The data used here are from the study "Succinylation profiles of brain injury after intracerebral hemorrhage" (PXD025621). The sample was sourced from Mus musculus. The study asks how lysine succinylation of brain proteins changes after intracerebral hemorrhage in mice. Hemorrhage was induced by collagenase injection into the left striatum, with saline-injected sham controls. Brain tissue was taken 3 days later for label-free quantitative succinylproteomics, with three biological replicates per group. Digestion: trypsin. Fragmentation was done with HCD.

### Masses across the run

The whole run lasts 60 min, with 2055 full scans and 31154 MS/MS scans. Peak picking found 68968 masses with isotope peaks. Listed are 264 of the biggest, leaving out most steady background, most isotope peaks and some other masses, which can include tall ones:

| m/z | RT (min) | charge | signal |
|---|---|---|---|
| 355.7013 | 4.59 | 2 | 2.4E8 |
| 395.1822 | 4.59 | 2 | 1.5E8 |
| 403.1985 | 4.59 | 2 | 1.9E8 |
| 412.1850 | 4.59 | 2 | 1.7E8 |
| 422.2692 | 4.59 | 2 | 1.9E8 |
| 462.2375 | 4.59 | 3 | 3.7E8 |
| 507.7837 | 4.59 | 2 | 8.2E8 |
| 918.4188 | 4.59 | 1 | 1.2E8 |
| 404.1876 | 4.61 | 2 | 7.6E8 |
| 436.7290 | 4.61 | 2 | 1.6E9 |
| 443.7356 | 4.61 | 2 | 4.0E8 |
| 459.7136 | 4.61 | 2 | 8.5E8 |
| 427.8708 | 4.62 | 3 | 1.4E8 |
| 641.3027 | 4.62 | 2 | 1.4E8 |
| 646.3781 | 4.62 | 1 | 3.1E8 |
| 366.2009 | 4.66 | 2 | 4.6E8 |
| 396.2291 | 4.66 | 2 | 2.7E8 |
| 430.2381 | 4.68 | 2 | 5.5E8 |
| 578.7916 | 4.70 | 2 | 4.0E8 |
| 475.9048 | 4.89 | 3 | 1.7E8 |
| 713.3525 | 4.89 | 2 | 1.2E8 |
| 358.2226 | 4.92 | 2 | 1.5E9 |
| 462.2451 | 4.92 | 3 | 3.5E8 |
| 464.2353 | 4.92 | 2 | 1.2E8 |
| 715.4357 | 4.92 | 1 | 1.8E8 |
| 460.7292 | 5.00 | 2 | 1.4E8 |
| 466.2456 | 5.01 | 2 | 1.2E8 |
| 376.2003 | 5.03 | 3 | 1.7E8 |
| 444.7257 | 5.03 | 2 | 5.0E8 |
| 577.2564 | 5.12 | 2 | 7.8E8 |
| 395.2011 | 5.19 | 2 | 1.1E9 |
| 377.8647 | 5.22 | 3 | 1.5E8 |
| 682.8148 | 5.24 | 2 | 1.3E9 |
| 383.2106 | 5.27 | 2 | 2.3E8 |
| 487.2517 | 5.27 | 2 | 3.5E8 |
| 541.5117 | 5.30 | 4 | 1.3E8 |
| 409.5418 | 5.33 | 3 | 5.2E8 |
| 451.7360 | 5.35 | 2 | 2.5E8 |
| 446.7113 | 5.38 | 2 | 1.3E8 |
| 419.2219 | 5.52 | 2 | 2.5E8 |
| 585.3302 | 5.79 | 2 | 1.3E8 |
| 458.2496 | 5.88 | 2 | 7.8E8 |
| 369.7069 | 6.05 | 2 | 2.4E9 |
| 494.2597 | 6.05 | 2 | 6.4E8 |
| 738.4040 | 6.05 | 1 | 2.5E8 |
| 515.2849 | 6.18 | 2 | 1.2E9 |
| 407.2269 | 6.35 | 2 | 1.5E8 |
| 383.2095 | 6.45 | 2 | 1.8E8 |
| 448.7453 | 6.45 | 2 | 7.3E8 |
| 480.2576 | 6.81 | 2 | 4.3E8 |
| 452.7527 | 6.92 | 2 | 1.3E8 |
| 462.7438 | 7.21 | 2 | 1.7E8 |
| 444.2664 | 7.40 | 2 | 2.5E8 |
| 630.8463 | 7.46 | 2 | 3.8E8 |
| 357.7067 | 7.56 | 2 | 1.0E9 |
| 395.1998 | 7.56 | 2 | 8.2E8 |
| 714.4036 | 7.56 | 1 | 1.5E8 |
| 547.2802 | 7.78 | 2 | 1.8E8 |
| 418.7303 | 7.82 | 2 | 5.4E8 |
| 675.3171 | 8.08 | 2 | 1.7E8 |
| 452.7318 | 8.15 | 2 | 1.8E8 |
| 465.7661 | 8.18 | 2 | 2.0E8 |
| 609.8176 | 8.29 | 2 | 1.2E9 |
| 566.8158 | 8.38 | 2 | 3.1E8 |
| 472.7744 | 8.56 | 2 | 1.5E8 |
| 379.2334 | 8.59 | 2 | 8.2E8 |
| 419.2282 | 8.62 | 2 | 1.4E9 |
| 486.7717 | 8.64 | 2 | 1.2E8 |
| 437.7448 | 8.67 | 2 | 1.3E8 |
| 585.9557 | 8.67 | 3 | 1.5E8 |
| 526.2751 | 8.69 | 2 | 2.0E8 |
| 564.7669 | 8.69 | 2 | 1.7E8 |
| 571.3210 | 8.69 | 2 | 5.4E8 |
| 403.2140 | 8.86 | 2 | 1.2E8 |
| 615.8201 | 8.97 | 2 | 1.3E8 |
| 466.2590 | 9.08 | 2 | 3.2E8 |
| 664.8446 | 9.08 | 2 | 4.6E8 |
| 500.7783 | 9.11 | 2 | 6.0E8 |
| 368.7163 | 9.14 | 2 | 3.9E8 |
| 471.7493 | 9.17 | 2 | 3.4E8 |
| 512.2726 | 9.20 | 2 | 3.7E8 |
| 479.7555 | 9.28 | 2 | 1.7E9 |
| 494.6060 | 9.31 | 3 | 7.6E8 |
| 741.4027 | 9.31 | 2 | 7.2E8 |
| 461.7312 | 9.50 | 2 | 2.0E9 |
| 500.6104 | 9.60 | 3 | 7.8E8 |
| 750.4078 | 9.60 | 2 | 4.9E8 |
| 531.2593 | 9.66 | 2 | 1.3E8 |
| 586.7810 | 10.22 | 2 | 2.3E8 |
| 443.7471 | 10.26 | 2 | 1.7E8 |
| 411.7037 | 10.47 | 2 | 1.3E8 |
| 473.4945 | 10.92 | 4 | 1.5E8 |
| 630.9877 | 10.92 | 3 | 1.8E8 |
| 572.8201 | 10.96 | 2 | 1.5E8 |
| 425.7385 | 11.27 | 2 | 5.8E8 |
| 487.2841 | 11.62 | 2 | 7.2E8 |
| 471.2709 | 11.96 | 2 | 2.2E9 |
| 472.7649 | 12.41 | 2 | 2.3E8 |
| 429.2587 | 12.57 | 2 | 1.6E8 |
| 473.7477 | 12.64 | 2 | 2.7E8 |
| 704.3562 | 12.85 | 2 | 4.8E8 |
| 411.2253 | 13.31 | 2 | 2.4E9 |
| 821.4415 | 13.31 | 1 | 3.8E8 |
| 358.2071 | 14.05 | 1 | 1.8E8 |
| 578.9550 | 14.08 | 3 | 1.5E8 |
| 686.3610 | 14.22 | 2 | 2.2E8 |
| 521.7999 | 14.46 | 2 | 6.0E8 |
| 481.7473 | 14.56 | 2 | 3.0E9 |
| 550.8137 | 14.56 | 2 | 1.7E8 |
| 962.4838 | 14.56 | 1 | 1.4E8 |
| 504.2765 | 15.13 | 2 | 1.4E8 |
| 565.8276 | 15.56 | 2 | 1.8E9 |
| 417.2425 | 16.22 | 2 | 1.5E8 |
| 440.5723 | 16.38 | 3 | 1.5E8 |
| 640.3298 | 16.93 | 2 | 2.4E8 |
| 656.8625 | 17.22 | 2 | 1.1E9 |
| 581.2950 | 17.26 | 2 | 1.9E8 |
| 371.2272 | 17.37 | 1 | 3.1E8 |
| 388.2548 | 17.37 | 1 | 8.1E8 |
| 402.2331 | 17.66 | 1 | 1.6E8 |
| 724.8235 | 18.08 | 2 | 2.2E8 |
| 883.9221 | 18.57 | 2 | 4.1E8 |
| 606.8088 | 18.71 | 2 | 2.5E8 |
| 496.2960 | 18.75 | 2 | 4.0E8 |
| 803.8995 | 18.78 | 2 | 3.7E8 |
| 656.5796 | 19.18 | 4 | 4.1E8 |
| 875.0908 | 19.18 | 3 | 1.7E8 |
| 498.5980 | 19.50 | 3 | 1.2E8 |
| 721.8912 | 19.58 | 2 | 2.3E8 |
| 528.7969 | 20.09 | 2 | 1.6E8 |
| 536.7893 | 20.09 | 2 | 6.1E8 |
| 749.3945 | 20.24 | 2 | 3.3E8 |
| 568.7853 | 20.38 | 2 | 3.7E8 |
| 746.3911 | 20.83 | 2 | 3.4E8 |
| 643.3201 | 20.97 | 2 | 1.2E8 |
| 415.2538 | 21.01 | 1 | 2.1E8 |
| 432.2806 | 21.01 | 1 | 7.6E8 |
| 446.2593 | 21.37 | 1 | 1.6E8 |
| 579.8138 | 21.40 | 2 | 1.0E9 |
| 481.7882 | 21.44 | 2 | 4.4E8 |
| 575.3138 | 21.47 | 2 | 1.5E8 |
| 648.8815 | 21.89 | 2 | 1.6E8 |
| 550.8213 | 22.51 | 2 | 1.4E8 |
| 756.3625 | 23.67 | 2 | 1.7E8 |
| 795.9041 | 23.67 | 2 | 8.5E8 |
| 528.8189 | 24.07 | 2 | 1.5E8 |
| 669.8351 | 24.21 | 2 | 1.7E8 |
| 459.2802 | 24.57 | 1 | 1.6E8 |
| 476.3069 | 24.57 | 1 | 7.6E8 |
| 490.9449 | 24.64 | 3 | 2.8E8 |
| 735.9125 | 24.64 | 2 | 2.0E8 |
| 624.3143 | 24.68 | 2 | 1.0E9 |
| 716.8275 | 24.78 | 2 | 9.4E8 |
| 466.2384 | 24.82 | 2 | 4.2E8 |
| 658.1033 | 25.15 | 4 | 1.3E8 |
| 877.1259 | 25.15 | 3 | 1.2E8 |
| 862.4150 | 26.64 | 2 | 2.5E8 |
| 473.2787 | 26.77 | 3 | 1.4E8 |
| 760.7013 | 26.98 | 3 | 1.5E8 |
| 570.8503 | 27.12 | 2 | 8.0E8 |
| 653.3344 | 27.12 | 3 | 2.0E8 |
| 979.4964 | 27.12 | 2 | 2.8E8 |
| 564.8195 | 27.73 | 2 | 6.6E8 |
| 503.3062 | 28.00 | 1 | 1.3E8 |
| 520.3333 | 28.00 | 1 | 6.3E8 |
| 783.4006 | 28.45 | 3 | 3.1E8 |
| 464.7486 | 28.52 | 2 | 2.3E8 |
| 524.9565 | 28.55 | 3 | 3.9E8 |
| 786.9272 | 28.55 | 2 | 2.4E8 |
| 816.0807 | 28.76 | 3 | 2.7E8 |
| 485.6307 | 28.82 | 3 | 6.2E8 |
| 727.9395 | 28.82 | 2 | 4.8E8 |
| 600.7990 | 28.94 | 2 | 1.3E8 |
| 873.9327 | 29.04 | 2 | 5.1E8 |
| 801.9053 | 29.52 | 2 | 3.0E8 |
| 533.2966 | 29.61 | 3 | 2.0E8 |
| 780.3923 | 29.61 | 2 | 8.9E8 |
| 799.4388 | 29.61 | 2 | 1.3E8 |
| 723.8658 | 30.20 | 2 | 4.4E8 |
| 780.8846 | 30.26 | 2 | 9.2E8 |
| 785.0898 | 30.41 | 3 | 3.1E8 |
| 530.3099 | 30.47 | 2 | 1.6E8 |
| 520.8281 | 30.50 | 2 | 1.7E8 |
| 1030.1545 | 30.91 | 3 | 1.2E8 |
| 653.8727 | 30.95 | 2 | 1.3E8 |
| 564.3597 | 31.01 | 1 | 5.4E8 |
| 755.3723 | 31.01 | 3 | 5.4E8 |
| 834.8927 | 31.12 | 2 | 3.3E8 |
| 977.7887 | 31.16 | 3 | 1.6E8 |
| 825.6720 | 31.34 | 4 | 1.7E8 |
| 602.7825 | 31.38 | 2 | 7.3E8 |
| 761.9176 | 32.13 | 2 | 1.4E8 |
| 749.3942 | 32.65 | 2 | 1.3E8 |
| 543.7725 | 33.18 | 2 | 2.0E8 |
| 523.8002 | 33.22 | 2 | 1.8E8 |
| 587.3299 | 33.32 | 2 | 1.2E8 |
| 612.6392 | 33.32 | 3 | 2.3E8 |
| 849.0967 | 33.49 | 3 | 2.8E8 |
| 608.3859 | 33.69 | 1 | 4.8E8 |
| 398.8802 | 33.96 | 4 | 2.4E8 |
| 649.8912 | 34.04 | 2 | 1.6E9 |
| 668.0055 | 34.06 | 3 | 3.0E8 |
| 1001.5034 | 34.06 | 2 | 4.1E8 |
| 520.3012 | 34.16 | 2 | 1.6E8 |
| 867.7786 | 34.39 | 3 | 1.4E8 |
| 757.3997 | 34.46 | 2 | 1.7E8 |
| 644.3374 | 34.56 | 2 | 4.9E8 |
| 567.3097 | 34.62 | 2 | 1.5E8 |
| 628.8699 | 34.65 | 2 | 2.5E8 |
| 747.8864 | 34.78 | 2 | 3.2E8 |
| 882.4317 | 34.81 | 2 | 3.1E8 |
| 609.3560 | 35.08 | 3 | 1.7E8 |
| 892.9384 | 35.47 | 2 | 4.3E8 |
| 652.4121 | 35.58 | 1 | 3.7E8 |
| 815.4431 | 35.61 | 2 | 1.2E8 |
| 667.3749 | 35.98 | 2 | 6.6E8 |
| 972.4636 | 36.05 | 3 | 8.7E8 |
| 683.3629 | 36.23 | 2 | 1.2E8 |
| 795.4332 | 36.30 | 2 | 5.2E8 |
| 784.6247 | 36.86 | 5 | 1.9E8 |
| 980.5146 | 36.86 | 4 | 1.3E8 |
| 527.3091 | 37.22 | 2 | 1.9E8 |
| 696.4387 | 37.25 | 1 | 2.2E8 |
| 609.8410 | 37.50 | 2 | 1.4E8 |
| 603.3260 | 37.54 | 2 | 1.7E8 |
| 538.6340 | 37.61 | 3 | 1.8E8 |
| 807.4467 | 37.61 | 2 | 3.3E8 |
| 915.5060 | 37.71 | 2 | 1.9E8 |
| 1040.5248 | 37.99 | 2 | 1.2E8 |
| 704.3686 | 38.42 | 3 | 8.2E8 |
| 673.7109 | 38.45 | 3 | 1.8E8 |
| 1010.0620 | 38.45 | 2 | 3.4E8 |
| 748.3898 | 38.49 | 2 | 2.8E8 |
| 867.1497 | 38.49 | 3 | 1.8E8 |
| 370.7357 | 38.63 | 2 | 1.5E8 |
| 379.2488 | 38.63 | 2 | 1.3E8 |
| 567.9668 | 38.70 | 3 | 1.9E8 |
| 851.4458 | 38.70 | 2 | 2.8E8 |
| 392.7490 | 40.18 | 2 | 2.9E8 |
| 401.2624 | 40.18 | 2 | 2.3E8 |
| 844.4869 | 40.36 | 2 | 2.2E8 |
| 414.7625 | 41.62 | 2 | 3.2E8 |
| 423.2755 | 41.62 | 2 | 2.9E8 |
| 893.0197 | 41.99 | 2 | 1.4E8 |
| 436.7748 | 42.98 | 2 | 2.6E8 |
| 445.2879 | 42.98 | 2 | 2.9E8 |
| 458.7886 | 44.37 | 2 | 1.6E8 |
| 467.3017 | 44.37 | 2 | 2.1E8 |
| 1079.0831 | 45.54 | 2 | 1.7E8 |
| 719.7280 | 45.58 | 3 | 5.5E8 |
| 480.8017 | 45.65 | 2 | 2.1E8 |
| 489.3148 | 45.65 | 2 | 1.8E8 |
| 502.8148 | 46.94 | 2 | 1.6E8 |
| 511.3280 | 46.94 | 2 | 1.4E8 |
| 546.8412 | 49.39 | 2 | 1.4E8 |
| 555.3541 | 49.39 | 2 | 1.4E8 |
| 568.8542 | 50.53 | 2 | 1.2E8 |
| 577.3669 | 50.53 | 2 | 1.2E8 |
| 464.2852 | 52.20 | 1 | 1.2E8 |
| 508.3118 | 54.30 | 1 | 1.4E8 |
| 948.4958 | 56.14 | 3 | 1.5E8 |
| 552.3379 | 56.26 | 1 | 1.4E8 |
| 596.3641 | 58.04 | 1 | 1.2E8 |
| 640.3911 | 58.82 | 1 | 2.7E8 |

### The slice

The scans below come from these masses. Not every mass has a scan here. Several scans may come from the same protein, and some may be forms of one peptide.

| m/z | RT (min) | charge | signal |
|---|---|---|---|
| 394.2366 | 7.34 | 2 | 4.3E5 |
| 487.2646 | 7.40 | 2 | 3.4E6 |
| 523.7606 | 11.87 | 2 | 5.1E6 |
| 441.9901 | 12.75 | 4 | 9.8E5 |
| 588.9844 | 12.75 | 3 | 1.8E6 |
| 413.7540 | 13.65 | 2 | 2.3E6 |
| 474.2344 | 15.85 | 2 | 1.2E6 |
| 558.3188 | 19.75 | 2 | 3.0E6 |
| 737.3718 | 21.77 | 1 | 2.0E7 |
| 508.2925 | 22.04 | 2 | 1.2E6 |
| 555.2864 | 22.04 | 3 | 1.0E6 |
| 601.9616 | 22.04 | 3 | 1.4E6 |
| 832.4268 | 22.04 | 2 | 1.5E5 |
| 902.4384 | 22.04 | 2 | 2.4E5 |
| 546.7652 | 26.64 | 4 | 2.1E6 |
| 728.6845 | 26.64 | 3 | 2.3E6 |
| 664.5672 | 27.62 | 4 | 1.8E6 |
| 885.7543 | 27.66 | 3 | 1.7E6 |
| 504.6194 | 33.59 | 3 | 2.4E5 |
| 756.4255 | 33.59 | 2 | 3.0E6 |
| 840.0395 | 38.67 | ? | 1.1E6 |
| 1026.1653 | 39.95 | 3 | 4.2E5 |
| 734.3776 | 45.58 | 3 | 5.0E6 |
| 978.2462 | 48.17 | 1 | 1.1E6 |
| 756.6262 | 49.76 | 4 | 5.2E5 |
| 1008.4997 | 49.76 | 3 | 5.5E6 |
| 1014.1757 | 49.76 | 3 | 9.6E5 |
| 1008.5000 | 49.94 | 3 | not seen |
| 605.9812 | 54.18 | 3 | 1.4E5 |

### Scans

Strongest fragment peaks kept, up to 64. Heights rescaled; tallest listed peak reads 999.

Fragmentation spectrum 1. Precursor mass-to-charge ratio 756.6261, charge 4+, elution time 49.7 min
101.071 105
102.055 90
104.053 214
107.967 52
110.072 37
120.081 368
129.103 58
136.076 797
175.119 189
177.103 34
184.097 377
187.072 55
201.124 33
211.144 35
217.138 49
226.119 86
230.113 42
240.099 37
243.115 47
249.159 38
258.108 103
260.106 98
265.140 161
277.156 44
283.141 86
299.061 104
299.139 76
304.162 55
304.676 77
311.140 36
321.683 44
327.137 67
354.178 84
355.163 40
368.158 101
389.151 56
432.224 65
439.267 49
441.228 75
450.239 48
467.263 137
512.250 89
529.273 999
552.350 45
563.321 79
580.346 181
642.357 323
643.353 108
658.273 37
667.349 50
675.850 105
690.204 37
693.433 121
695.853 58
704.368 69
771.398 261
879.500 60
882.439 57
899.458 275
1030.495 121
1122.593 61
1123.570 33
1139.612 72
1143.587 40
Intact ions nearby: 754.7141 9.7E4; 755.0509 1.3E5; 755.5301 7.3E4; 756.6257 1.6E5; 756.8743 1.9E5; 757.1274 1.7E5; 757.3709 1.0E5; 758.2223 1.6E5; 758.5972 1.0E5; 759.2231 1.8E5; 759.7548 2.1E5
Marked peaks:
175.119,y1
304.162,y2
432.224,y3
529.273,y4
265.140,y4++
642.357,y5
321.683,y5++
771.398,y6
899.458,y7
450.239,y7++
1030.495,y8
1143.587,y9
211.144,b2
467.263,b5
580.346,b6
693.433,b7
879.500,b9
1122.593,b11
675.850,b12++
704.368,b13++
512.250,y4-NH3
882.439,y7-NH3
441.228,y7-H2O++
563.321,b6-NH3
695.853,b13-NH3++
439.267,a5
552.350,a6
187.072,internal GE
226.119,internal PQ
230.113,internal QE-CO
240.099,internal QE-H2O
249.159,internal YL-CO
258.108,internal QE
260.106,internal MQ
277.156,internal YL
283.141,internal PAN
299.139,internal YY-CO
311.140,internal FY
327.137,internal YY
354.178,internal PANA
355.163,internal PQE
368.158,internal GFY
389.151,internal MQE
101.071,immonium Q
102.055,immonium E
104.053,immonium M
120.081,immonium F
136.076,immonium Y
Likeliest peptide: LPANALLGEENK(succ)GFYYLMQELPQER - 99%
From: Long-chain specific acyl-CoA dehydrogenase, mitochondrial (Acadl, P51174)

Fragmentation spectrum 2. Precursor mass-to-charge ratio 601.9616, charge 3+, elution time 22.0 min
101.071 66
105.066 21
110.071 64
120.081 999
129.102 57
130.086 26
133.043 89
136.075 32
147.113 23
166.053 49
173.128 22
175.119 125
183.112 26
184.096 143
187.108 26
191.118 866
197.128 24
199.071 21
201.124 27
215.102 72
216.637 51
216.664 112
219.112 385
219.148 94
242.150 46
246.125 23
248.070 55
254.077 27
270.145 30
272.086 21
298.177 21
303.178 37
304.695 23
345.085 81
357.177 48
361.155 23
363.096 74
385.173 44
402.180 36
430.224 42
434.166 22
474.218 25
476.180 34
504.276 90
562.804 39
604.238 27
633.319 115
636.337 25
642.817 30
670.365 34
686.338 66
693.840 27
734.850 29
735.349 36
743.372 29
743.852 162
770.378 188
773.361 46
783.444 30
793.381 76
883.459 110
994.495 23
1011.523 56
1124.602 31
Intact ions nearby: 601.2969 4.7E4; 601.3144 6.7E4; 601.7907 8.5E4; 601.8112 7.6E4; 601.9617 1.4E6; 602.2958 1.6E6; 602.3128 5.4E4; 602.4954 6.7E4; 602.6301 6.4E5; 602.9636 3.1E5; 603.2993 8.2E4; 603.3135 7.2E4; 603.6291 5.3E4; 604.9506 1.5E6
Marked peaks:
175.119,y1
504.276,y3
633.319,y4
770.378,y5
883.459,y6
1011.523,y7
1124.602,y8
562.804,y8++
642.817,y9++
686.338,y10++
743.852,y11++
793.381,y12++
219.112,b2
994.495,y7-NH3
734.850,y11-H2O++
191.118,a2
187.108,internal VD-CO
215.102,internal VD
242.150,internal LQ
248.070,internal SC(cam)
345.085,internal DSC(cam)-H2O
361.155,internal SC(cam)L
363.096,internal DSC(cam)
402.180,internal C(cam)LQ
476.180,internal DSC(cam)L
101.071,immonium Q
110.071,immonium H
120.081,immonium F
133.043,immonium C(cam)
735.349,y11-H2O++ M+1
Likeliest peptide: AFVDSC(cam)LQLHETK(succ)R - 99%
From: Long-chain specific acyl-CoA dehydrogenase, mitochondrial (Acadl, P51174)

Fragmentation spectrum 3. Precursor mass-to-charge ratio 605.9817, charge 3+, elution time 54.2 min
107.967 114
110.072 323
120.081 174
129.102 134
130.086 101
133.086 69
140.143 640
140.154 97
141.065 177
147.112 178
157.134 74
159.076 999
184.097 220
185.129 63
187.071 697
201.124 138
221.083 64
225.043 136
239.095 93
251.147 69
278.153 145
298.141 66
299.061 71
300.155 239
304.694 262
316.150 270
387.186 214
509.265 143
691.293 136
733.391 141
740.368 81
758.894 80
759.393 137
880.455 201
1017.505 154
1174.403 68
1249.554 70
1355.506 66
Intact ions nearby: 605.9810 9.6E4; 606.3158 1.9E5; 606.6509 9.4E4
Marked peaks:
147.112,y1
278.153,y2
733.391,y5
880.455,y6
509.265,y7++
758.894,y12++
187.071,b2
300.155,b3
387.186,b4
129.102,y1-H2O
130.086,y1-NH3
159.076,a2
157.134,internal AL-CO
185.129,internal AL
201.124,internal LS
298.141,internal LSD-H2O
316.150,internal LSD
110.072,immonium H
120.081,immonium F
759.393,y12++ M+1
Likeliest peptide: DALSDLALHFLNK(succ)MK - 99%
From: T-complex protein 1 subunit delta (Cct4, P80315)

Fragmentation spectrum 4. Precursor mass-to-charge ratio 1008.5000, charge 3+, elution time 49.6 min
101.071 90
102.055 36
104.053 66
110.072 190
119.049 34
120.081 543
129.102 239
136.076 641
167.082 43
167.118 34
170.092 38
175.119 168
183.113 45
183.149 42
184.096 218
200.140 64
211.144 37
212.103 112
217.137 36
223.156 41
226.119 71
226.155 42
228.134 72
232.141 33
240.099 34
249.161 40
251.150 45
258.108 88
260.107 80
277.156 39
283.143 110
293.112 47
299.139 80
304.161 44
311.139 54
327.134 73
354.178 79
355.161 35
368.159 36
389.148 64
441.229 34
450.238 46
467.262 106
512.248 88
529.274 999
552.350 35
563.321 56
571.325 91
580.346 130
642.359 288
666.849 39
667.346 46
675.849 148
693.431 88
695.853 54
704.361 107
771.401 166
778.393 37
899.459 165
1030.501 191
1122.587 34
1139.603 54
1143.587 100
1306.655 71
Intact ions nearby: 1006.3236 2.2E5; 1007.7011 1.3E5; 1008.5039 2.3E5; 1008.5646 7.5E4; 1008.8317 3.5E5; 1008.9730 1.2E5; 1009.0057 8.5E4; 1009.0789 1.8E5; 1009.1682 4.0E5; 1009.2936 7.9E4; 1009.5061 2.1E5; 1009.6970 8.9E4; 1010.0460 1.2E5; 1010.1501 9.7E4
Same neutral mass as scan 1, at another charge and at about the same time. The peaks in common include that scan's y2, y4, y5, y6, y7, y7++, y8 and y9.
Marked peaks:
175.119,y1
304.161,y2
529.274,y4
642.359,y5
771.401,y6
899.459,y7
450.238,y7++
1030.501,y8
1143.587,y9
1306.655,y10
211.144,b2
467.262,b5
580.346,b6
693.431,b7
1122.587,b11
675.849,b12++
704.361,b13++
512.248,y4-NH3
441.229,y7-H2O++
563.321,b6-NH3
666.849,b12-H2O++
695.853,b13-NH3++
183.149,a2
552.350,a6
226.119,internal PQ
240.099,internal QE-H2O
249.161,internal YL-CO
258.108,internal QE
260.107,internal MQ
277.156,internal YL
283.143,internal PAN
299.139,internal YY-CO
311.139,internal FY
327.134,internal YY
354.178,internal PANA
355.161,internal PQE
368.159,internal GFY
389.148,internal MQE
101.071,immonium Q
102.055,immonium E
104.053,immonium M
120.081,immonium F
136.076,immonium Y
667.346,b12-H2O++ M+1
Likeliest peptide: LPANALLGEENK(succ)GFYYLMQELPQER - 99%
From: Long-chain specific acyl-CoA dehydrogenase, mitochondrial (Acadl, P51174)

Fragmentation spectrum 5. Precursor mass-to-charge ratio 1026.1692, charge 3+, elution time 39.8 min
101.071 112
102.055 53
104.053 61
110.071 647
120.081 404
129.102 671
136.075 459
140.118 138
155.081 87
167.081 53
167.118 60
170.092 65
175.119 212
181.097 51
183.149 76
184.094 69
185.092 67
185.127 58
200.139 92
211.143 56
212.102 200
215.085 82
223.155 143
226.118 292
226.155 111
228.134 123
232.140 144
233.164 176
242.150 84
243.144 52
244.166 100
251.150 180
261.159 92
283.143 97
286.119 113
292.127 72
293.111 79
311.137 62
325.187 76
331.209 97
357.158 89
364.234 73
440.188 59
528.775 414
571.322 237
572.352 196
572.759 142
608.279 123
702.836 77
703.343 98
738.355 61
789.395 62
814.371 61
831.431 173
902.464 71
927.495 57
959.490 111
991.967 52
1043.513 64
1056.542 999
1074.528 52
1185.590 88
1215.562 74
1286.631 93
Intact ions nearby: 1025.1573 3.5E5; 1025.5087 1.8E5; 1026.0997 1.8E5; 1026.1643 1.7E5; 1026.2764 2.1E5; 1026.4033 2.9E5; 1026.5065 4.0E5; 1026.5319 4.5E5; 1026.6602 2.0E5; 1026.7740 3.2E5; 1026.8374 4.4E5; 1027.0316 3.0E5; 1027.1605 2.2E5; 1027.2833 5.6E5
Marked peaks:
175.119,y1
331.209,y3
572.352,y5
831.431,y8
902.464,y9
959.490,y10
1056.542,y11
528.775,y11++
1185.590,y12
1286.631,y13
261.159,b2
789.395,b7
1074.528,b9
702.836,b12++
738.355,b13++
233.164,a2
226.118,internal PGA
242.150,internal IGA
357.158,internal PQM
101.071,immonium Q
102.055,immonium E
104.053,immonium M
120.081,immonium F
703.343,b12++ M+1
Likeliest peptide: FIPQMTAGK(succ)C(cam)IGAIAMTEPGAGSDLQGVR - 98%
From: Long-chain specific acyl-CoA dehydrogenase, mitochondrial (Acadl, P51174)

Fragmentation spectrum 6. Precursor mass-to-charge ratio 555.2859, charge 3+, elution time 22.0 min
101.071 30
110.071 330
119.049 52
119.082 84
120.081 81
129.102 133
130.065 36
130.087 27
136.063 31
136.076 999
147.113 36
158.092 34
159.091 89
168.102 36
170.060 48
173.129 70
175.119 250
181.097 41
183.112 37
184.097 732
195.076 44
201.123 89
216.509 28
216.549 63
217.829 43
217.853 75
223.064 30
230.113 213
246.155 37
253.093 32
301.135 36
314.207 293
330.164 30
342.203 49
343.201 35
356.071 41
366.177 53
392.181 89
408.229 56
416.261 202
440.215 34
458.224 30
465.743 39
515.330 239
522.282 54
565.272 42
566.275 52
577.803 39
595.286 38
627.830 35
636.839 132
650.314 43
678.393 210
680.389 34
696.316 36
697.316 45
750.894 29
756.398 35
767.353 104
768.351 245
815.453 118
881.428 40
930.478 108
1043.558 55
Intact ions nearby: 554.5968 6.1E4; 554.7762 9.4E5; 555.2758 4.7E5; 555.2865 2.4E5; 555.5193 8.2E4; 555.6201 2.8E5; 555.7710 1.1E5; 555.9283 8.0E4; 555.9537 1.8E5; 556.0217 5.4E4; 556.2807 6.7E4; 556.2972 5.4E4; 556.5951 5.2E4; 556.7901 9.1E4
Marked peaks:
175.119,y1
246.155,y2
416.261,y4
515.330,y5
678.393,y6
815.453,y7
408.229,y7++
930.478,y8
465.743,y8++
1043.558,y9
522.282,y9++
636.839,y11++
750.894,y12++
392.181,b2
158.092,y1-NH3
577.803,y10-NH3++
627.830,y11-H2O++
230.113,internal TQ
253.093,internal DH
330.164,internal K(succ)T
366.177,internal IDH
440.215,internal K(succ)TQ-H2O
458.224,internal K(succ)TQ
101.071,immonium Q
110.071,immonium H
136.076,immonium Y
Likeliest peptide: YK(succ)TQIDHYVGIAR - 99%
From: Reticulon-3 (Rtn3, Q9ES97)

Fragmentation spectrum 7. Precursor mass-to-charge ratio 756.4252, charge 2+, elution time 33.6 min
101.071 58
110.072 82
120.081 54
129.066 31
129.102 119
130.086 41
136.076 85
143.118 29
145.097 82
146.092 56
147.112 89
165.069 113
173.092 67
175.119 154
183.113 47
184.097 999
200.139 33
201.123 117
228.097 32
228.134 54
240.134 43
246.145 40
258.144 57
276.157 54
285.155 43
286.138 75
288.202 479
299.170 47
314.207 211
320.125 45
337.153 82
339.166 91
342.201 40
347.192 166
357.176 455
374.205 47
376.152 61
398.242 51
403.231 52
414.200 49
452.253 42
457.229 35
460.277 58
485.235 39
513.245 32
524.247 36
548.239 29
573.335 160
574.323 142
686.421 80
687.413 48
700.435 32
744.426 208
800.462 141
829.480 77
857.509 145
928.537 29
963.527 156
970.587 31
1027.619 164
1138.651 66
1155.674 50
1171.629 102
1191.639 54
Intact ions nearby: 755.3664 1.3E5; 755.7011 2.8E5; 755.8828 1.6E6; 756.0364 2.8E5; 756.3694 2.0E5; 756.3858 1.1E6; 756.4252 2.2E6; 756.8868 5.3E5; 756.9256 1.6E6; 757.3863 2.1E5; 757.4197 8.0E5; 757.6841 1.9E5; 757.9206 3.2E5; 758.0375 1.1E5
Marked peaks:
147.112,y1
276.157,y2
347.192,y3
460.277,y4
574.323,y5
687.413,y6
744.426,y7
857.509,y8
970.587,y9
1027.619,y10
1155.674,y11
129.066,b2
357.176,b3
485.235,b4
129.102,y1-H2O
130.086,y1-NH3
258.144,y2-H2O
1138.651,y11-NH3
339.166,b3-H2O
524.247,b5-H2O
101.071,a2
285.155,internal GIN
299.170,internal QGL
398.242,internal LGIN
414.200,internal GK(succ)Q
Likeliest peptide: AGK(succ)QGLLGINIAEK - 99%
From: Long-chain specific acyl-CoA dehydrogenase, mitochondrial (Acadl, P51174)

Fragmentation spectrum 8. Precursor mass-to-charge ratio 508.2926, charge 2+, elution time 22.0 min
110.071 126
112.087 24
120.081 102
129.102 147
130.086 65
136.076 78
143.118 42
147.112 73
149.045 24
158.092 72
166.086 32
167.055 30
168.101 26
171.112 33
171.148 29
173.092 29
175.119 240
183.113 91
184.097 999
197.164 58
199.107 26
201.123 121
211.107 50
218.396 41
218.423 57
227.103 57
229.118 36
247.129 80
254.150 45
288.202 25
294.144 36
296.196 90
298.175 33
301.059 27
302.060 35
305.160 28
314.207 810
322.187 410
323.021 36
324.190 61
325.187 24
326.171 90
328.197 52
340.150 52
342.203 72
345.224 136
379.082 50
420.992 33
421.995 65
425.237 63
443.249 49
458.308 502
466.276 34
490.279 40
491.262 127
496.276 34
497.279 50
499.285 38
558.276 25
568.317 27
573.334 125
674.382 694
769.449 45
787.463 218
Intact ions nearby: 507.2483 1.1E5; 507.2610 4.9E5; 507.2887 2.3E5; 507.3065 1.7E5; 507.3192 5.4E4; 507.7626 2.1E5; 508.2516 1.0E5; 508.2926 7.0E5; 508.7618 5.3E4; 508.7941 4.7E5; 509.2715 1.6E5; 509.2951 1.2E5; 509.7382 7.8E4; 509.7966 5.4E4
Marked peaks:
175.119,y1
288.202,y2
345.224,y3
458.308,y4
573.334,y5
674.382,y6
787.463,y7
342.203,b2
443.249,b3
558.276,b4
158.092,y1-NH3
328.197,y3-NH3
769.449,y7-H2O
324.190,b2-H2O
425.237,b3-H2O
201.123,a1
314.207,a2
499.285,prec-H2O++
143.118,internal IG-CO
171.112,internal IG
229.118,internal DI
112.087,immonium R-NH3
Likeliest peptide: K(succ)LTDIGIR - 99%
From: a variant or close relative of Long-chain specific acyl-CoA dehydrogenase, mitochondrial (Acadl, P51174)

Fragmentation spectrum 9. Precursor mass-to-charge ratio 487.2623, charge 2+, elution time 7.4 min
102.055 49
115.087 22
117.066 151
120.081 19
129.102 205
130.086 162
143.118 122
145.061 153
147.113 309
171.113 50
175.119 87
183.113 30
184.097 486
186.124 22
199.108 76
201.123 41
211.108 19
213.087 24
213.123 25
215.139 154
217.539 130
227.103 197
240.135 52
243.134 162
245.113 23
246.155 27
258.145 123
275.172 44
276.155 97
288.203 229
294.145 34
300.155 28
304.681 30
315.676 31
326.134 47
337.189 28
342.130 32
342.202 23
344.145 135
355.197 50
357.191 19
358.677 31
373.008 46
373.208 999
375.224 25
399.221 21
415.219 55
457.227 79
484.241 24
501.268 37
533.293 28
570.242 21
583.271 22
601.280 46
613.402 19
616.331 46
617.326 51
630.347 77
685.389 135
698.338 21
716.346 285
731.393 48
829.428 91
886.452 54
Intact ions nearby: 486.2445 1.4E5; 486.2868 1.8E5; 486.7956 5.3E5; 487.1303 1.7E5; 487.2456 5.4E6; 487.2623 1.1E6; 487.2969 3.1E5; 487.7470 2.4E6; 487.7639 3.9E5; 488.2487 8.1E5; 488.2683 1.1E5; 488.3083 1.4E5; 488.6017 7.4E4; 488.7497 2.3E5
Marked peaks:
147.113,y1
375.224,y2
533.293,y4
630.347,y5
315.676,y5++
731.393,y6
243.134,b2
129.102,y1-H2O
130.086,y1-NH3
258.145,y4-H2O++
357.191,y6-H2O++
215.139,a2
102.055,immonium E
Likeliest peptide: LETPSAK(succ)K - 75%
From: Long-chain specific acyl-CoA dehydrogenase, mitochondrial (Acadl, P51174), if the peptide is right

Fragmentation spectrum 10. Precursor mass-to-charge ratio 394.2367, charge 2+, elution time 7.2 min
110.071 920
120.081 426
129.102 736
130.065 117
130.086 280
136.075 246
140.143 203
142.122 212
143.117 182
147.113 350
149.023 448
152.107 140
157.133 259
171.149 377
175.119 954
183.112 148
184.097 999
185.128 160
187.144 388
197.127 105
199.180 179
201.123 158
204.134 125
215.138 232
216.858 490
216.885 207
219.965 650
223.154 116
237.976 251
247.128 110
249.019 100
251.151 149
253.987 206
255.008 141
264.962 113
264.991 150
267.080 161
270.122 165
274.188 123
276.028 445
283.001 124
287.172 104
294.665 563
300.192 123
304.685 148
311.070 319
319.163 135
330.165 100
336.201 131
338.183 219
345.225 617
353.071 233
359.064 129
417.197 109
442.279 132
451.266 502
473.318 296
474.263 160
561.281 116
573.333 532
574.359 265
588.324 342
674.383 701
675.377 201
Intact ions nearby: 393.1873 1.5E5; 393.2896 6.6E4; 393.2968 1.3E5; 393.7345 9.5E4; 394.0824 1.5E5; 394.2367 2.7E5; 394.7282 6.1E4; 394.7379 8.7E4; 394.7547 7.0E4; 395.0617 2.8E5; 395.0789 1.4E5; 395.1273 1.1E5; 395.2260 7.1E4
Relative to scan 8, this peptide measures about 228.11 Da lighter. Recurring here: that scan's y1, y3, y5 and y6. Shifted by that mass: scan 8's b3 to 215.138 (b2 here), b4 to 330.165 (b3 here).
Marked peaks:
175.119,y1
345.225,y3
573.333,y5
287.172,y5++
674.383,y6
215.138,b2
330.165,b3
197.127,b2-H2O
187.144,a2
Likeliest peptide: LTDIGIR - 65%
From: a variant or close relative of Long-chain specific acyl-CoA dehydrogenase, mitochondrial (Acadl, P51174), if the peptide is right

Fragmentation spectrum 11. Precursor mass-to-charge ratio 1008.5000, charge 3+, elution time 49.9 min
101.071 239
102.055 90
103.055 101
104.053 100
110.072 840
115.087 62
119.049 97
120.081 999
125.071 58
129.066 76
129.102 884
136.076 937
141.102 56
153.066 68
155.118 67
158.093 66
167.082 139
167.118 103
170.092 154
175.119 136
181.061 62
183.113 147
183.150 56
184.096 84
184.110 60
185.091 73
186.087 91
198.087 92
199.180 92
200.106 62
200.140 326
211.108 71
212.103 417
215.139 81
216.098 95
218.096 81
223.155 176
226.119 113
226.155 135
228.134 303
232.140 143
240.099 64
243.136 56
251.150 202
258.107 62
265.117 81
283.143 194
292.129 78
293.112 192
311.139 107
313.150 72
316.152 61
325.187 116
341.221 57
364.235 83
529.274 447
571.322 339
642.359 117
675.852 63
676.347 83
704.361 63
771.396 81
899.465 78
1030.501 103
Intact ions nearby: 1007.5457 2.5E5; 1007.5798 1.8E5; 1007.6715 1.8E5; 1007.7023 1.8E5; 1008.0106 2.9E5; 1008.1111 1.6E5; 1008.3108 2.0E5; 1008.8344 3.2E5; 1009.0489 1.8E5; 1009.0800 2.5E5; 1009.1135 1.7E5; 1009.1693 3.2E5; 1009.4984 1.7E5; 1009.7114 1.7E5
The same precursor as scan 4 and at about the same time. Shared peaks include scan 4's b12++, b13++, y1, y4, y5, y6, y7 and y8.
Marked peaks:
175.119,y1
529.274,y4
642.359,y5
771.396,y6
899.465,y7
1030.501,y8
675.852,b12++
704.361,b13++
158.093,y1-NH3
183.150,a2
101.071,immonium Q
102.055,immonium E
104.053,immonium M
120.081,immonium F
136.076,immonium Y
Likeliest peptide: LPANALLGEENK(succ)GFYYLMQELPQER - 90%
From: Long-chain specific acyl-CoA dehydrogenase, mitochondrial (Acadl, P51174)

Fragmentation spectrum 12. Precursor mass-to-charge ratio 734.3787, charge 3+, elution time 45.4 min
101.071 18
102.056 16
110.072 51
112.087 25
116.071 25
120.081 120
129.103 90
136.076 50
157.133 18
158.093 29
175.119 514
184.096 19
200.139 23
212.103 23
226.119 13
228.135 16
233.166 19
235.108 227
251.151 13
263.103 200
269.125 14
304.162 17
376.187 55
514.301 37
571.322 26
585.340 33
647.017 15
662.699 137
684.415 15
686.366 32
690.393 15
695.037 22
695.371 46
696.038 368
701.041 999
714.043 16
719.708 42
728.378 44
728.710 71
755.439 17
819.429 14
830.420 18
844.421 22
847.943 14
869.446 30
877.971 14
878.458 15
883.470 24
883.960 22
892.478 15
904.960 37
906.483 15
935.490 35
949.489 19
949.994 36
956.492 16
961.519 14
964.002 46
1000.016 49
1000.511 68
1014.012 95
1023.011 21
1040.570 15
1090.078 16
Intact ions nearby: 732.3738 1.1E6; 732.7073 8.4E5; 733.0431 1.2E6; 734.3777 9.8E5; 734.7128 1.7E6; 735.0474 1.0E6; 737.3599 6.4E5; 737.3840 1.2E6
Marked peaks: none
Likeliest peptide: no peptide assigned

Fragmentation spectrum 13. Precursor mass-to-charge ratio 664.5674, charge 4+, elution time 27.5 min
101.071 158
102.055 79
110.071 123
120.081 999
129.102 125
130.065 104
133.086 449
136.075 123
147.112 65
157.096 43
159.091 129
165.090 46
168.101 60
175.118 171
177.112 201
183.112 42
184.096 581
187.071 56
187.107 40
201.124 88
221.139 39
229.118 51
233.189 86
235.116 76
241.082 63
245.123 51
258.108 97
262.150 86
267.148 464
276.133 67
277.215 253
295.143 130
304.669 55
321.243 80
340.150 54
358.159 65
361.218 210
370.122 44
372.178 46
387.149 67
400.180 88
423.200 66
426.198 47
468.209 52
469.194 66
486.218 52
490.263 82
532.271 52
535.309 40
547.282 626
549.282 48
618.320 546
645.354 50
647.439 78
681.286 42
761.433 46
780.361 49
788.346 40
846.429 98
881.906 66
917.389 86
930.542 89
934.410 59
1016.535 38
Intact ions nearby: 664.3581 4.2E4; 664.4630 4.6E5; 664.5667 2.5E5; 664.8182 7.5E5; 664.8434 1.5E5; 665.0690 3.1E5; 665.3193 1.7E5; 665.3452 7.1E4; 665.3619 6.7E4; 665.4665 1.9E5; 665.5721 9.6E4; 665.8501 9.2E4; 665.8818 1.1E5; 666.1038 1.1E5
Marked peaks:
175.118,y1
262.150,y2
361.218,y3
490.263,y4
547.282,y5
618.320,y6
846.429,y7
881.906,y14++
295.143,b2
423.200,b3
681.286,b5
780.361,b6
245.123,y2-NH3
267.148,a2
187.071,internal GE
187.107,internal VS
201.124,internal EV-CO
229.118,internal EV
235.116,internal PH
258.108,internal QE
276.133,internal FQ
340.150,internal EK(succ)-H2O
358.159,internal EK(succ)
372.178,internal PHH
387.149,internal QEE
486.218,internal QEEV
788.346,internal PHHTEW
101.071,immonium Q
102.055,immonium E
110.071,immonium H
120.081,immonium F
159.091,immonium W
Likeliest peptide: FFQEEVIPHHTEWEK(succ)AGEVSR - 99%
From: Long-chain specific acyl-CoA dehydrogenase, mitochondrial (Acadl, P51174)

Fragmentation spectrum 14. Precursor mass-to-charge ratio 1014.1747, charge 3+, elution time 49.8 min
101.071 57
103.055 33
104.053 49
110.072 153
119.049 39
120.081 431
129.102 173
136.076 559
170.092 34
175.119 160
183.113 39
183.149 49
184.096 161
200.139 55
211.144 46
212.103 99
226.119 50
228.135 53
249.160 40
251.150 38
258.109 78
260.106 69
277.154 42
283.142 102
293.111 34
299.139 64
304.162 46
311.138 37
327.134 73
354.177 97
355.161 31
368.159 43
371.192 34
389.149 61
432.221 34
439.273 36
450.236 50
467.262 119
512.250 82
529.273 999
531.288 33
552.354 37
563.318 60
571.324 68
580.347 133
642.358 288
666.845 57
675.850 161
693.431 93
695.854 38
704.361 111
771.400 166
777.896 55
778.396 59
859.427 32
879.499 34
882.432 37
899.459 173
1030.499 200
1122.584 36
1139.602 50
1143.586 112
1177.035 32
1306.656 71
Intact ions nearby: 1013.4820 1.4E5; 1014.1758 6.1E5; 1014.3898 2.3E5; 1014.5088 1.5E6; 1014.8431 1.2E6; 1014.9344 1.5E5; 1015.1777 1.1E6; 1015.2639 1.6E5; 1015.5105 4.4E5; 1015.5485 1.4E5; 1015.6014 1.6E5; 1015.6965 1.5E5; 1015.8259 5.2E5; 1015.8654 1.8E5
Marked peaks:
175.119,y1
304.162,y2
432.221,y3
529.273,y4
642.358,y5
771.400,y6
899.459,y7
450.236,y7++
211.144,b2
467.262,b5
580.347,b6
693.431,b7
879.499,b9
1122.584,b11
675.850,b12++
704.361,b13++
777.896,b14++
859.427,b15++
512.250,y4-NH3
882.432,y7-NH3
563.318,b6-NH3
666.845,b12-H2O++
695.854,b13-NH3++
183.149,a2
552.354,a6
226.119,internal PQ
249.160,internal YL-CO
258.109,internal QE
277.154,internal YL
283.142,internal PAN
299.139,internal YY-CO
311.138,internal FY
327.134,internal YY
354.177,internal PANA
355.161,internal PQE
368.159,internal GFY
371.192,internal QEL
101.071,immonium Q
104.053,immonium M
120.081,immonium F
136.076,immonium Y
778.396,b14++ M+1
Likeliest peptide: LPANALLGEENK(succ)GFYYLM(ox)QELPQER selected as M+1 - 90%
From: Long-chain specific acyl-CoA dehydrogenase, mitochondrial (Acadl, P51174)

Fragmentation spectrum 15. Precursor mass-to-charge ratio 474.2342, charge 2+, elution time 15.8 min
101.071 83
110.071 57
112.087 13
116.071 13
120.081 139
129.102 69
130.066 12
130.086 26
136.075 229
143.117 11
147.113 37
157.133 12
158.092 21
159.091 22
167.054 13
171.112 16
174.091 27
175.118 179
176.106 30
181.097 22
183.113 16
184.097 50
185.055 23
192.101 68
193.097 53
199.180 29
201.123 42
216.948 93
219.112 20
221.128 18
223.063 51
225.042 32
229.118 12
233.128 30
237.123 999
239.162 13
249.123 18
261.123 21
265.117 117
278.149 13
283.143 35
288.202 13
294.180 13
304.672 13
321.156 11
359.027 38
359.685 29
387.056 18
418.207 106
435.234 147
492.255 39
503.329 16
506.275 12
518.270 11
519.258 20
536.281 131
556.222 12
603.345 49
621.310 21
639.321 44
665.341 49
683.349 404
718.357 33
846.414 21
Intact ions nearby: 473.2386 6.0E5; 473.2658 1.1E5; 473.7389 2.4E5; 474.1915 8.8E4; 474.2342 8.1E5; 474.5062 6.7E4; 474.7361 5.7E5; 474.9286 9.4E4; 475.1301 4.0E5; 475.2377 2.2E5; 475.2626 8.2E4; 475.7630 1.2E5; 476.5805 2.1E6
Marked peaks:
175.118,y1
435.234,y3
536.281,y4
683.349,y5
846.414,y6
265.117,b2
158.092,y1-NH3
321.156,y2-NH3
418.207,y3-NH3
518.270,y4-H2O
519.258,y4-NH3
665.341,y5-H2O
237.123,a2
221.128,internal FT-CO
233.128,internal PY-CO
249.123,internal FT
261.123,internal PY
112.087,immonium R-NH3
120.081,immonium F
136.075,immonium Y
Likeliest peptide: TYFTPYR - 90%
From: Ly-6/neurotoxin-like protein 1 (Lynx1, P0DP60)

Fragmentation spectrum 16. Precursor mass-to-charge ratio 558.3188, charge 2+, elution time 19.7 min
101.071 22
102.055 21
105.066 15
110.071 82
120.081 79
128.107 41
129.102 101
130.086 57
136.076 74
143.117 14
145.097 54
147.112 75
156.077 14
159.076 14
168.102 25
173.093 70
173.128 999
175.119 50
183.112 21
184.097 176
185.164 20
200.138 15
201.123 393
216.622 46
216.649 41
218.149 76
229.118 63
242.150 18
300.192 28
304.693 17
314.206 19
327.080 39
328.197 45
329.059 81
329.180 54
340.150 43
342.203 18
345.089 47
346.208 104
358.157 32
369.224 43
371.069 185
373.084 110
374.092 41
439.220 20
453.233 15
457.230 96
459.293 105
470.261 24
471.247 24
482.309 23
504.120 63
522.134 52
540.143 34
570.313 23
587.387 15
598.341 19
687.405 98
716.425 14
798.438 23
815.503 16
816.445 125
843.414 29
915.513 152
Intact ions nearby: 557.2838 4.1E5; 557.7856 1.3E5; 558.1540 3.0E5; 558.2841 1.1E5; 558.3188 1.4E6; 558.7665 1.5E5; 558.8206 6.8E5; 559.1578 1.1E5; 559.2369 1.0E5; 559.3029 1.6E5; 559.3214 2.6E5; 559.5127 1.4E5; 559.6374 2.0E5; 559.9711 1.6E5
Marked peaks:
147.112,y1
218.149,y2
346.208,y3
459.293,y4
687.405,y5
816.445,y6
915.513,y7
201.123,b2
300.192,b3
329.180,b5++
129.102,y1-H2O
130.086,y1-NH3
200.138,y2-H2O
328.197,y3-H2O
798.438,y6-H2O
183.112,b2-H2O
173.128,a2
229.118,internal VE
242.150,internal IQ
314.206,internal K(succ)I-CO
342.203,internal K(succ)I
439.220,internal VEK(succ)-H2O
453.233,internal EK(succ)I-H2O
457.230,internal VEK(succ)
470.261,internal K(succ)IQ
471.247,internal EK(succ)I
570.313,internal IVEK(succ)
101.071,immonium Q
102.055,immonium E
Likeliest peptide: SIVEK(succ)IQAK - 99%
From: Reticulon-3 (Rtn3, Q9ES97)

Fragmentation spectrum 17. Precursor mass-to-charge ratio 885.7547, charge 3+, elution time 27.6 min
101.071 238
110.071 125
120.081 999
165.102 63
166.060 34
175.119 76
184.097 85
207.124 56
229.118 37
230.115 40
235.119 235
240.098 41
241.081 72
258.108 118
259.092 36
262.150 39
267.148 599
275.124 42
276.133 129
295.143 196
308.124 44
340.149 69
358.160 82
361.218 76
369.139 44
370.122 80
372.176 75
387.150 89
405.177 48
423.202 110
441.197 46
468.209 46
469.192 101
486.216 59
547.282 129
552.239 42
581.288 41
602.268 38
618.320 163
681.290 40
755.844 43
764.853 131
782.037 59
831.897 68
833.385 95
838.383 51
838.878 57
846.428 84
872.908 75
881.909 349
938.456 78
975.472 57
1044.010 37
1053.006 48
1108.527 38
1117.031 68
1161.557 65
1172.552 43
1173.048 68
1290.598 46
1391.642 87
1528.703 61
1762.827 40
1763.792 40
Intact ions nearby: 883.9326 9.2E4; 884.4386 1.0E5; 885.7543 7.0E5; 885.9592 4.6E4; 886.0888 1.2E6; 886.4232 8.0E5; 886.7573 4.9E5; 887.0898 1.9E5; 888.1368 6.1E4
Same neutral mass as scan 13, at another charge and at about the same time. Recurring here: that scan's b5, y1, y2, y3, y5, y6, y7 and y14++.
Marked peaks:
175.119,y1
262.150,y2
361.218,y3
547.282,y5
618.320,y6
846.428,y7
975.472,y8
1161.557,y9
581.288,y9++
1290.598,y10
1391.642,y11
1528.703,y12
764.853,y12++
833.385,y13++
1762.827,y14
881.909,y14++
938.456,y15++
1117.031,y18++
295.143,b2
423.202,b3
552.239,b4
681.290,b5
755.844,y12-H2O++
872.908,y14-H2O++
1108.527,y18-NH3++
1172.552,y19-NH3++
831.897,b13-H2O++
267.148,a2
207.124,internal PH-CO
229.118,internal EV
230.115,internal QE-CO
235.119,internal PH
240.098,internal QE-H2O
241.081,internal EE-H2O
258.108,internal QE
259.092,internal EE
275.124,internal HH
276.133,internal FQ
340.149,internal EK(succ)-H2O
358.160,internal EK(succ)
369.139,internal QEE-H2O
372.176,internal PHH
387.150,internal QEE
405.177,internal FQE
486.216,internal QEEV
602.268,internal PHHTE
101.071,immonium Q
110.071,immonium H
120.081,immonium F
1173.048,y19-NH3++ M+1
Likeliest peptide: FFQEEVIPHHTEWEK(succ)AGEVSR - 99%
From: Long-chain specific acyl-CoA dehydrogenase, mitochondrial (Acadl, P51174)

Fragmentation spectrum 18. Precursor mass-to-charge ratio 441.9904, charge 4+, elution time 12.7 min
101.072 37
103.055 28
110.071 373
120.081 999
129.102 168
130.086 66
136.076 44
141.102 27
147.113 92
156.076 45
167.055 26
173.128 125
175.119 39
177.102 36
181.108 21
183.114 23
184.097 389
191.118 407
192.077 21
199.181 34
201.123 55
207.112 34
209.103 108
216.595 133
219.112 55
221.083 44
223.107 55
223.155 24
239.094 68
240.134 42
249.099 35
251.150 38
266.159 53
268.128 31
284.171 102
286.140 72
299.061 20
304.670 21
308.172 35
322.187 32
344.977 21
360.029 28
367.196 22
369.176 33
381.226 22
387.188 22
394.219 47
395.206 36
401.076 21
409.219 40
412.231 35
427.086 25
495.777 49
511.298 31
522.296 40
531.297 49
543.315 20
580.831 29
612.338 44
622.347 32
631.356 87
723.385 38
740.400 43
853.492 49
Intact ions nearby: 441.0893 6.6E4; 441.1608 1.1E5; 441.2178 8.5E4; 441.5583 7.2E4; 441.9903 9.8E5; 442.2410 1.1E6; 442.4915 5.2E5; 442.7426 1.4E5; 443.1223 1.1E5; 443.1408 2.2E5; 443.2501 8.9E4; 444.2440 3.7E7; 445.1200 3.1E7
Marked peaks:
147.113,y1
284.171,y2
412.231,y3
511.298,y4
612.338,y5
740.400,y6
853.492,y7
495.777,y8++
531.297,y9++
580.831,y10++
631.356,y11++
219.112,b2
129.102,y1-H2O
130.086,y1-NH3
266.159,y2-H2O
394.219,y3-H2O
395.206,y3-NH3
723.385,y6-NH3
522.296,y9-H2O++
622.347,y11-H2O++
191.118,a2
173.128,internal TV-CO
181.108,internal AH-CO
183.114,internal TV-H2O
201.123,internal TV
209.103,internal AH
223.155,internal HI-CO
251.150,internal HI
286.140,internal GK(succ)
308.172,internal VAH
322.187,internal AHI
369.176,internal GK(succ)T-H2O
387.188,internal GK(succ)T
409.219,internal TVAH
101.072,immonium Q
110.071,immonium H
120.081,immonium F
Likeliest peptide: AFGK(succ)TVAHIQTVQHK - 99%
From: Long-chain specific acyl-CoA dehydrogenase, mitochondrial (Acadl, P51174)

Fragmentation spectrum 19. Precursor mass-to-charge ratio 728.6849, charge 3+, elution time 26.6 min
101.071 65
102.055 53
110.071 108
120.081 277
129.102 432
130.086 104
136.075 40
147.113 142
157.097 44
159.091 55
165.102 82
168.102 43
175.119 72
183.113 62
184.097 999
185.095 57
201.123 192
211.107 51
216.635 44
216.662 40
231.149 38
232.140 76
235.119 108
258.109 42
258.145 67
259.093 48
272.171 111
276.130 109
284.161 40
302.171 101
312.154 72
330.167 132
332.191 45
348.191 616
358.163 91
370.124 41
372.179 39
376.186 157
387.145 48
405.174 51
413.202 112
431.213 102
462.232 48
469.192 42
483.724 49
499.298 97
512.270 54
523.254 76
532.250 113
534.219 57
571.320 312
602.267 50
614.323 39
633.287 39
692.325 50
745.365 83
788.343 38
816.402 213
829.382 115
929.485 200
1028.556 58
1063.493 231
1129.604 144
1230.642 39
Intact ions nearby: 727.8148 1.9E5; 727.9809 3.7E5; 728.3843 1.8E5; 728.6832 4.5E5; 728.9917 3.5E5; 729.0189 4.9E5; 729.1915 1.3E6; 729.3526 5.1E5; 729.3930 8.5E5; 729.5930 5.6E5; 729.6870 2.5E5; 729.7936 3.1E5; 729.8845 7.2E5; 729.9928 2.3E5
Marked peaks:
147.113,y1
462.232,y3
692.325,y5
829.382,y6
483.724,y7++
1063.493,y8
532.250,y8++
376.186,b2
523.254,b3
129.102,y1-H2O
130.086,y1-NH3
258.145,y2-H2O
201.123,a1
348.191,a2
372.179,internal PHH
405.174,internal FQE
534.219,internal FQEE
602.267,internal PHHTE
788.343,internal PHHTEW
101.071,immonium Q
102.055,immonium E
110.071,immonium H
120.081,immonium F
159.091,immonium W
Likeliest peptide: K(succ)FFQEEVIPHHTEWEK - 99%
From: Long-chain specific acyl-CoA dehydrogenase, mitochondrial (Acadl, P51174)

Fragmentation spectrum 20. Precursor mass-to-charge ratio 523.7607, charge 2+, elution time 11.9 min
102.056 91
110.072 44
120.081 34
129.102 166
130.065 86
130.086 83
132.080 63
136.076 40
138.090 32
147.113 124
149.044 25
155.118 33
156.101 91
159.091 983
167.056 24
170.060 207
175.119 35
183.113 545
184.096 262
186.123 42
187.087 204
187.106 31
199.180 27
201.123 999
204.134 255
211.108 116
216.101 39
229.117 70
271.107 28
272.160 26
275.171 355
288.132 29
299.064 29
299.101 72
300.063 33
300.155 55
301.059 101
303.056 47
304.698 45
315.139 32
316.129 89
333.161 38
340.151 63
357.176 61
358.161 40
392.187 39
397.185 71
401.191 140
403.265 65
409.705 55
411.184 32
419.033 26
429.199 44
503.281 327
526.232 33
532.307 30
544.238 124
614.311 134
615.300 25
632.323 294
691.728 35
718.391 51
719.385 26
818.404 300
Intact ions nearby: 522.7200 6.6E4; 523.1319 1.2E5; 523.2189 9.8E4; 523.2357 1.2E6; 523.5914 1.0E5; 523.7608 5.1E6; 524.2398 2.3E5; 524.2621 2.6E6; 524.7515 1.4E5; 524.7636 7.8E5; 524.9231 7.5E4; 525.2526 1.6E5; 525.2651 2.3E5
Marked peaks:
147.113,y1
204.134,y2
275.171,y3
503.281,y4
632.323,y5
818.404,y6
409.705,y6++
229.117,b2
544.238,b4
129.102,y1-H2O
130.086,y1-NH3
186.123,y2-H2O
187.106,y2-NH3
614.311,y5-H2O
615.300,y5-NH3
401.191,y6-NH3++
211.108,b2-H2O
397.185,b3-H2O
526.232,b4-H2O
102.056,a1
201.123,a2
272.160,internal K(succ)A-CO
288.132,internal WE-CO
300.155,internal K(succ)A
316.129,internal WE
340.151,internal EK(succ)-H2O
357.176,internal K(succ)AG
358.161,internal EK(succ)
411.184,internal EK(succ)A-H2O
429.199,internal EK(succ)A
159.091,immonium W
Likeliest peptide: EVWEK(succ)AGK - 99%
From: Long-chain specific acyl-CoA dehydrogenase, mitochondrial (Acadl, P51174)

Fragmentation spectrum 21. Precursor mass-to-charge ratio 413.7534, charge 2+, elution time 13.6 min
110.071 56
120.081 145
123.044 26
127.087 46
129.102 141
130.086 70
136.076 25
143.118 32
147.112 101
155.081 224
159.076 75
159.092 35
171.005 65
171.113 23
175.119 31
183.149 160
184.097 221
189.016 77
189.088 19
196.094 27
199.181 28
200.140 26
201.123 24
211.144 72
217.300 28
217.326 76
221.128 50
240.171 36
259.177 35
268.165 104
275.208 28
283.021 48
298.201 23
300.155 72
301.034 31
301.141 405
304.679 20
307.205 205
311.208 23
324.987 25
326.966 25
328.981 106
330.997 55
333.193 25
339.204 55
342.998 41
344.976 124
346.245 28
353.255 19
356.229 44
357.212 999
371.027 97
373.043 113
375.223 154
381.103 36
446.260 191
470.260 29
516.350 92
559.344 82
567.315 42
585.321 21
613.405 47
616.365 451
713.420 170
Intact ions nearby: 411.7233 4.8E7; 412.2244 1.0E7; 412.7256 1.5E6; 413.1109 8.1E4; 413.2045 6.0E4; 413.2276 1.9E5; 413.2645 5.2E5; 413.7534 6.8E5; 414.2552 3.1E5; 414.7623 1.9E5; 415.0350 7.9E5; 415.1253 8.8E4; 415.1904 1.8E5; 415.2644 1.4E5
Marked peaks:
147.112,y1
375.223,y2
446.260,y3
559.344,y4
616.365,y5
713.420,y6
357.212,y6++
211.144,b2
268.165,b3
129.102,y1-H2O
130.086,y1-NH3
183.149,a2
240.171,a3
127.087,internal PG-CO
143.118,internal GI-CO
155.081,internal PG
171.113,internal GI
300.155,internal AK(succ)
339.204,internal PGIA
470.260,internal GIAK(succ)
567.315,internal PGIAK(succ)
Likeliest peptide: LPGIAK(succ)K - 99%
From: Reticulon-3 (Rtn3, Q9ES97)

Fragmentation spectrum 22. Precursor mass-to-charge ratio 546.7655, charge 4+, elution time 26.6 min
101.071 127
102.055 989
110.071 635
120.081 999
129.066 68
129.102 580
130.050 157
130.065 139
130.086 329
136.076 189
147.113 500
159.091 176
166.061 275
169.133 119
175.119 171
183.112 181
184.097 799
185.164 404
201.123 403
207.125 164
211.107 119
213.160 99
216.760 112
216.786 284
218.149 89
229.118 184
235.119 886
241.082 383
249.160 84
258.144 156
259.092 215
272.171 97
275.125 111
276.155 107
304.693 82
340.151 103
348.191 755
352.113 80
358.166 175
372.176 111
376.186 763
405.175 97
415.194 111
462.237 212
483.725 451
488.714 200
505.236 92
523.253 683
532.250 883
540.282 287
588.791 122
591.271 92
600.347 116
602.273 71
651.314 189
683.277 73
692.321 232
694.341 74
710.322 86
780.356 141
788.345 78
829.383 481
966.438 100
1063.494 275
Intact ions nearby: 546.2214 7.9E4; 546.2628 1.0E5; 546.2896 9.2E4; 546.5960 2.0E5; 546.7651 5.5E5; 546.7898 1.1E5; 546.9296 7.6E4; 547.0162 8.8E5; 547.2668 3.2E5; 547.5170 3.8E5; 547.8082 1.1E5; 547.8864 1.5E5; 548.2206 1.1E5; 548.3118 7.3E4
The same neutral mass as scan 19, at another charge and at about the same time. Shared peaks include that scan's b3, y1, y3, y5, y6, y7++, y8 and y8++.
Marked peaks:
147.113,y1
276.155,y2
462.237,y3
591.271,y4
692.321,y5
829.383,y6
415.194,y6++
966.438,y7
483.725,y7++
1063.494,y8
532.250,y8++
588.791,y9++
376.186,b2
523.253,b3
651.314,b4
780.356,b5
129.102,y1-H2O
130.086,y1-NH3
258.144,y2-H2O
694.341,y11-NH3++
201.123,a1
348.191,a2
185.164,internal VI-CO
207.125,internal PH-CO
211.107,internal EV-H2O
213.160,internal VI
229.118,internal EV
235.119,internal PH
241.082,internal EE-H2O
259.092,internal EE
275.125,internal HH
372.176,internal PHH
405.175,internal FQE
788.345,internal PHHTEW
101.071,immonium Q
102.055,immonium E
110.071,immonium H
120.081,immonium F
159.091,immonium W
Likeliest peptide: K(succ)FFQEEVIPHHTEWEK - 99%
From: Long-chain specific acyl-CoA dehydrogenase, mitochondrial (Acadl, P51174)

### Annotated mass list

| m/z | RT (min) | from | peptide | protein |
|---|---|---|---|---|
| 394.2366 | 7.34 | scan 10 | LTDIGIR (uncertain) | a variant or close relative of Acadl, if the peptide is right |
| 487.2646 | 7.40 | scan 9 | LETPSAK(succ)K (uncertain) | Acadl, if the peptide is right |
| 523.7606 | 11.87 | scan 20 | EVWEK(succ)AGK | Acadl |
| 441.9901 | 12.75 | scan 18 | AFGK(succ)TVAHIQTVQHK | Acadl |
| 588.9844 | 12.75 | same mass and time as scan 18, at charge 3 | AFGK(succ)TVAHIQTVQHK | Acadl |
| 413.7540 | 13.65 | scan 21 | LPGIAK(succ)K | Rtn3 |
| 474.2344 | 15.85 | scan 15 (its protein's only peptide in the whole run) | TYFTPYR | Lynx1 (rests on one peptide) |
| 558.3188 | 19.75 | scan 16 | SIVEK(succ)IQAK | Rtn3 |
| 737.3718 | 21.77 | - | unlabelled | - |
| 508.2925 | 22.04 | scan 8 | K(succ)LTDIGIR | a variant or close relative of Acadl |
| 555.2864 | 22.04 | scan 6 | YK(succ)TQIDHYVGIAR | Rtn3 |
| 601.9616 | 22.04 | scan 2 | AFVDSC(cam)LQLHETK(succ)R | Acadl |
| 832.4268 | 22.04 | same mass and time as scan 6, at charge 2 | YK(succ)TQIDHYVGIAR | Rtn3 |
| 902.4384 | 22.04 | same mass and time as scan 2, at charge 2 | AFVDSC(cam)LQLHETK(succ)R | Acadl |
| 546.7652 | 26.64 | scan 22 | K(succ)FFQEEVIPHHTEWEK | Acadl |
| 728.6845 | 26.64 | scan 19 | K(succ)FFQEEVIPHHTEWEK | Acadl |
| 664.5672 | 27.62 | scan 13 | FFQEEVIPHHTEWEK(succ)AGEVSR | Acadl |
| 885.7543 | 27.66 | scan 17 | FFQEEVIPHHTEWEK(succ)AGEVSR | Acadl |
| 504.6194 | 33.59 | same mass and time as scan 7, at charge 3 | AGK(succ)QGLLGINIAEK | Acadl |
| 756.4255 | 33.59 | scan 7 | AGK(succ)QGLLGINIAEK | Acadl |
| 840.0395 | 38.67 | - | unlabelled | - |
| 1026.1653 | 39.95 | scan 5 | FIPQMTAGK(succ)C(cam)IGAIAMTEPGAGSDLQGVR | Acadl |
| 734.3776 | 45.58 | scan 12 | unlabelled | - |
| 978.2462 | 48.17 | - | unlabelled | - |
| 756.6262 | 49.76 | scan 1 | LPANALLGEENK(succ)GFYYLMQELPQER | Acadl |
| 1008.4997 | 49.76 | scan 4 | LPANALLGEENK(succ)GFYYLMQELPQER | Acadl |
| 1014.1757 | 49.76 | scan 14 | LPANALLGEENK(succ)GFYYLM(ox)QELPQER selected as M+1 | Acadl |
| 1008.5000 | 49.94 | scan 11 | LPANALLGEENK(succ)GFYYLMQELPQER | Acadl |
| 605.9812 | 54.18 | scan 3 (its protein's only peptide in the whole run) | DALSDLALHFLNK(succ)MK | Cct4 (rests on one peptide) |

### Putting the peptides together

- Scans 1, 2, 4, 5, 7, 8, 11, 13, 14, 17, 18, 19, 20 and 22: 9 peptides of Long-chain specific acyl-CoA dehydrogenase, mitochondrial (Acadl, P51174) or of its close relatives. Scans 9 and 10 may belong here too.
- Scans 6, 16 and 21: 3 peptides of Reticulon-3 (Rtn3, Q9ES97). These scans cover residues 929-941 and 946-961 of its 964 residues.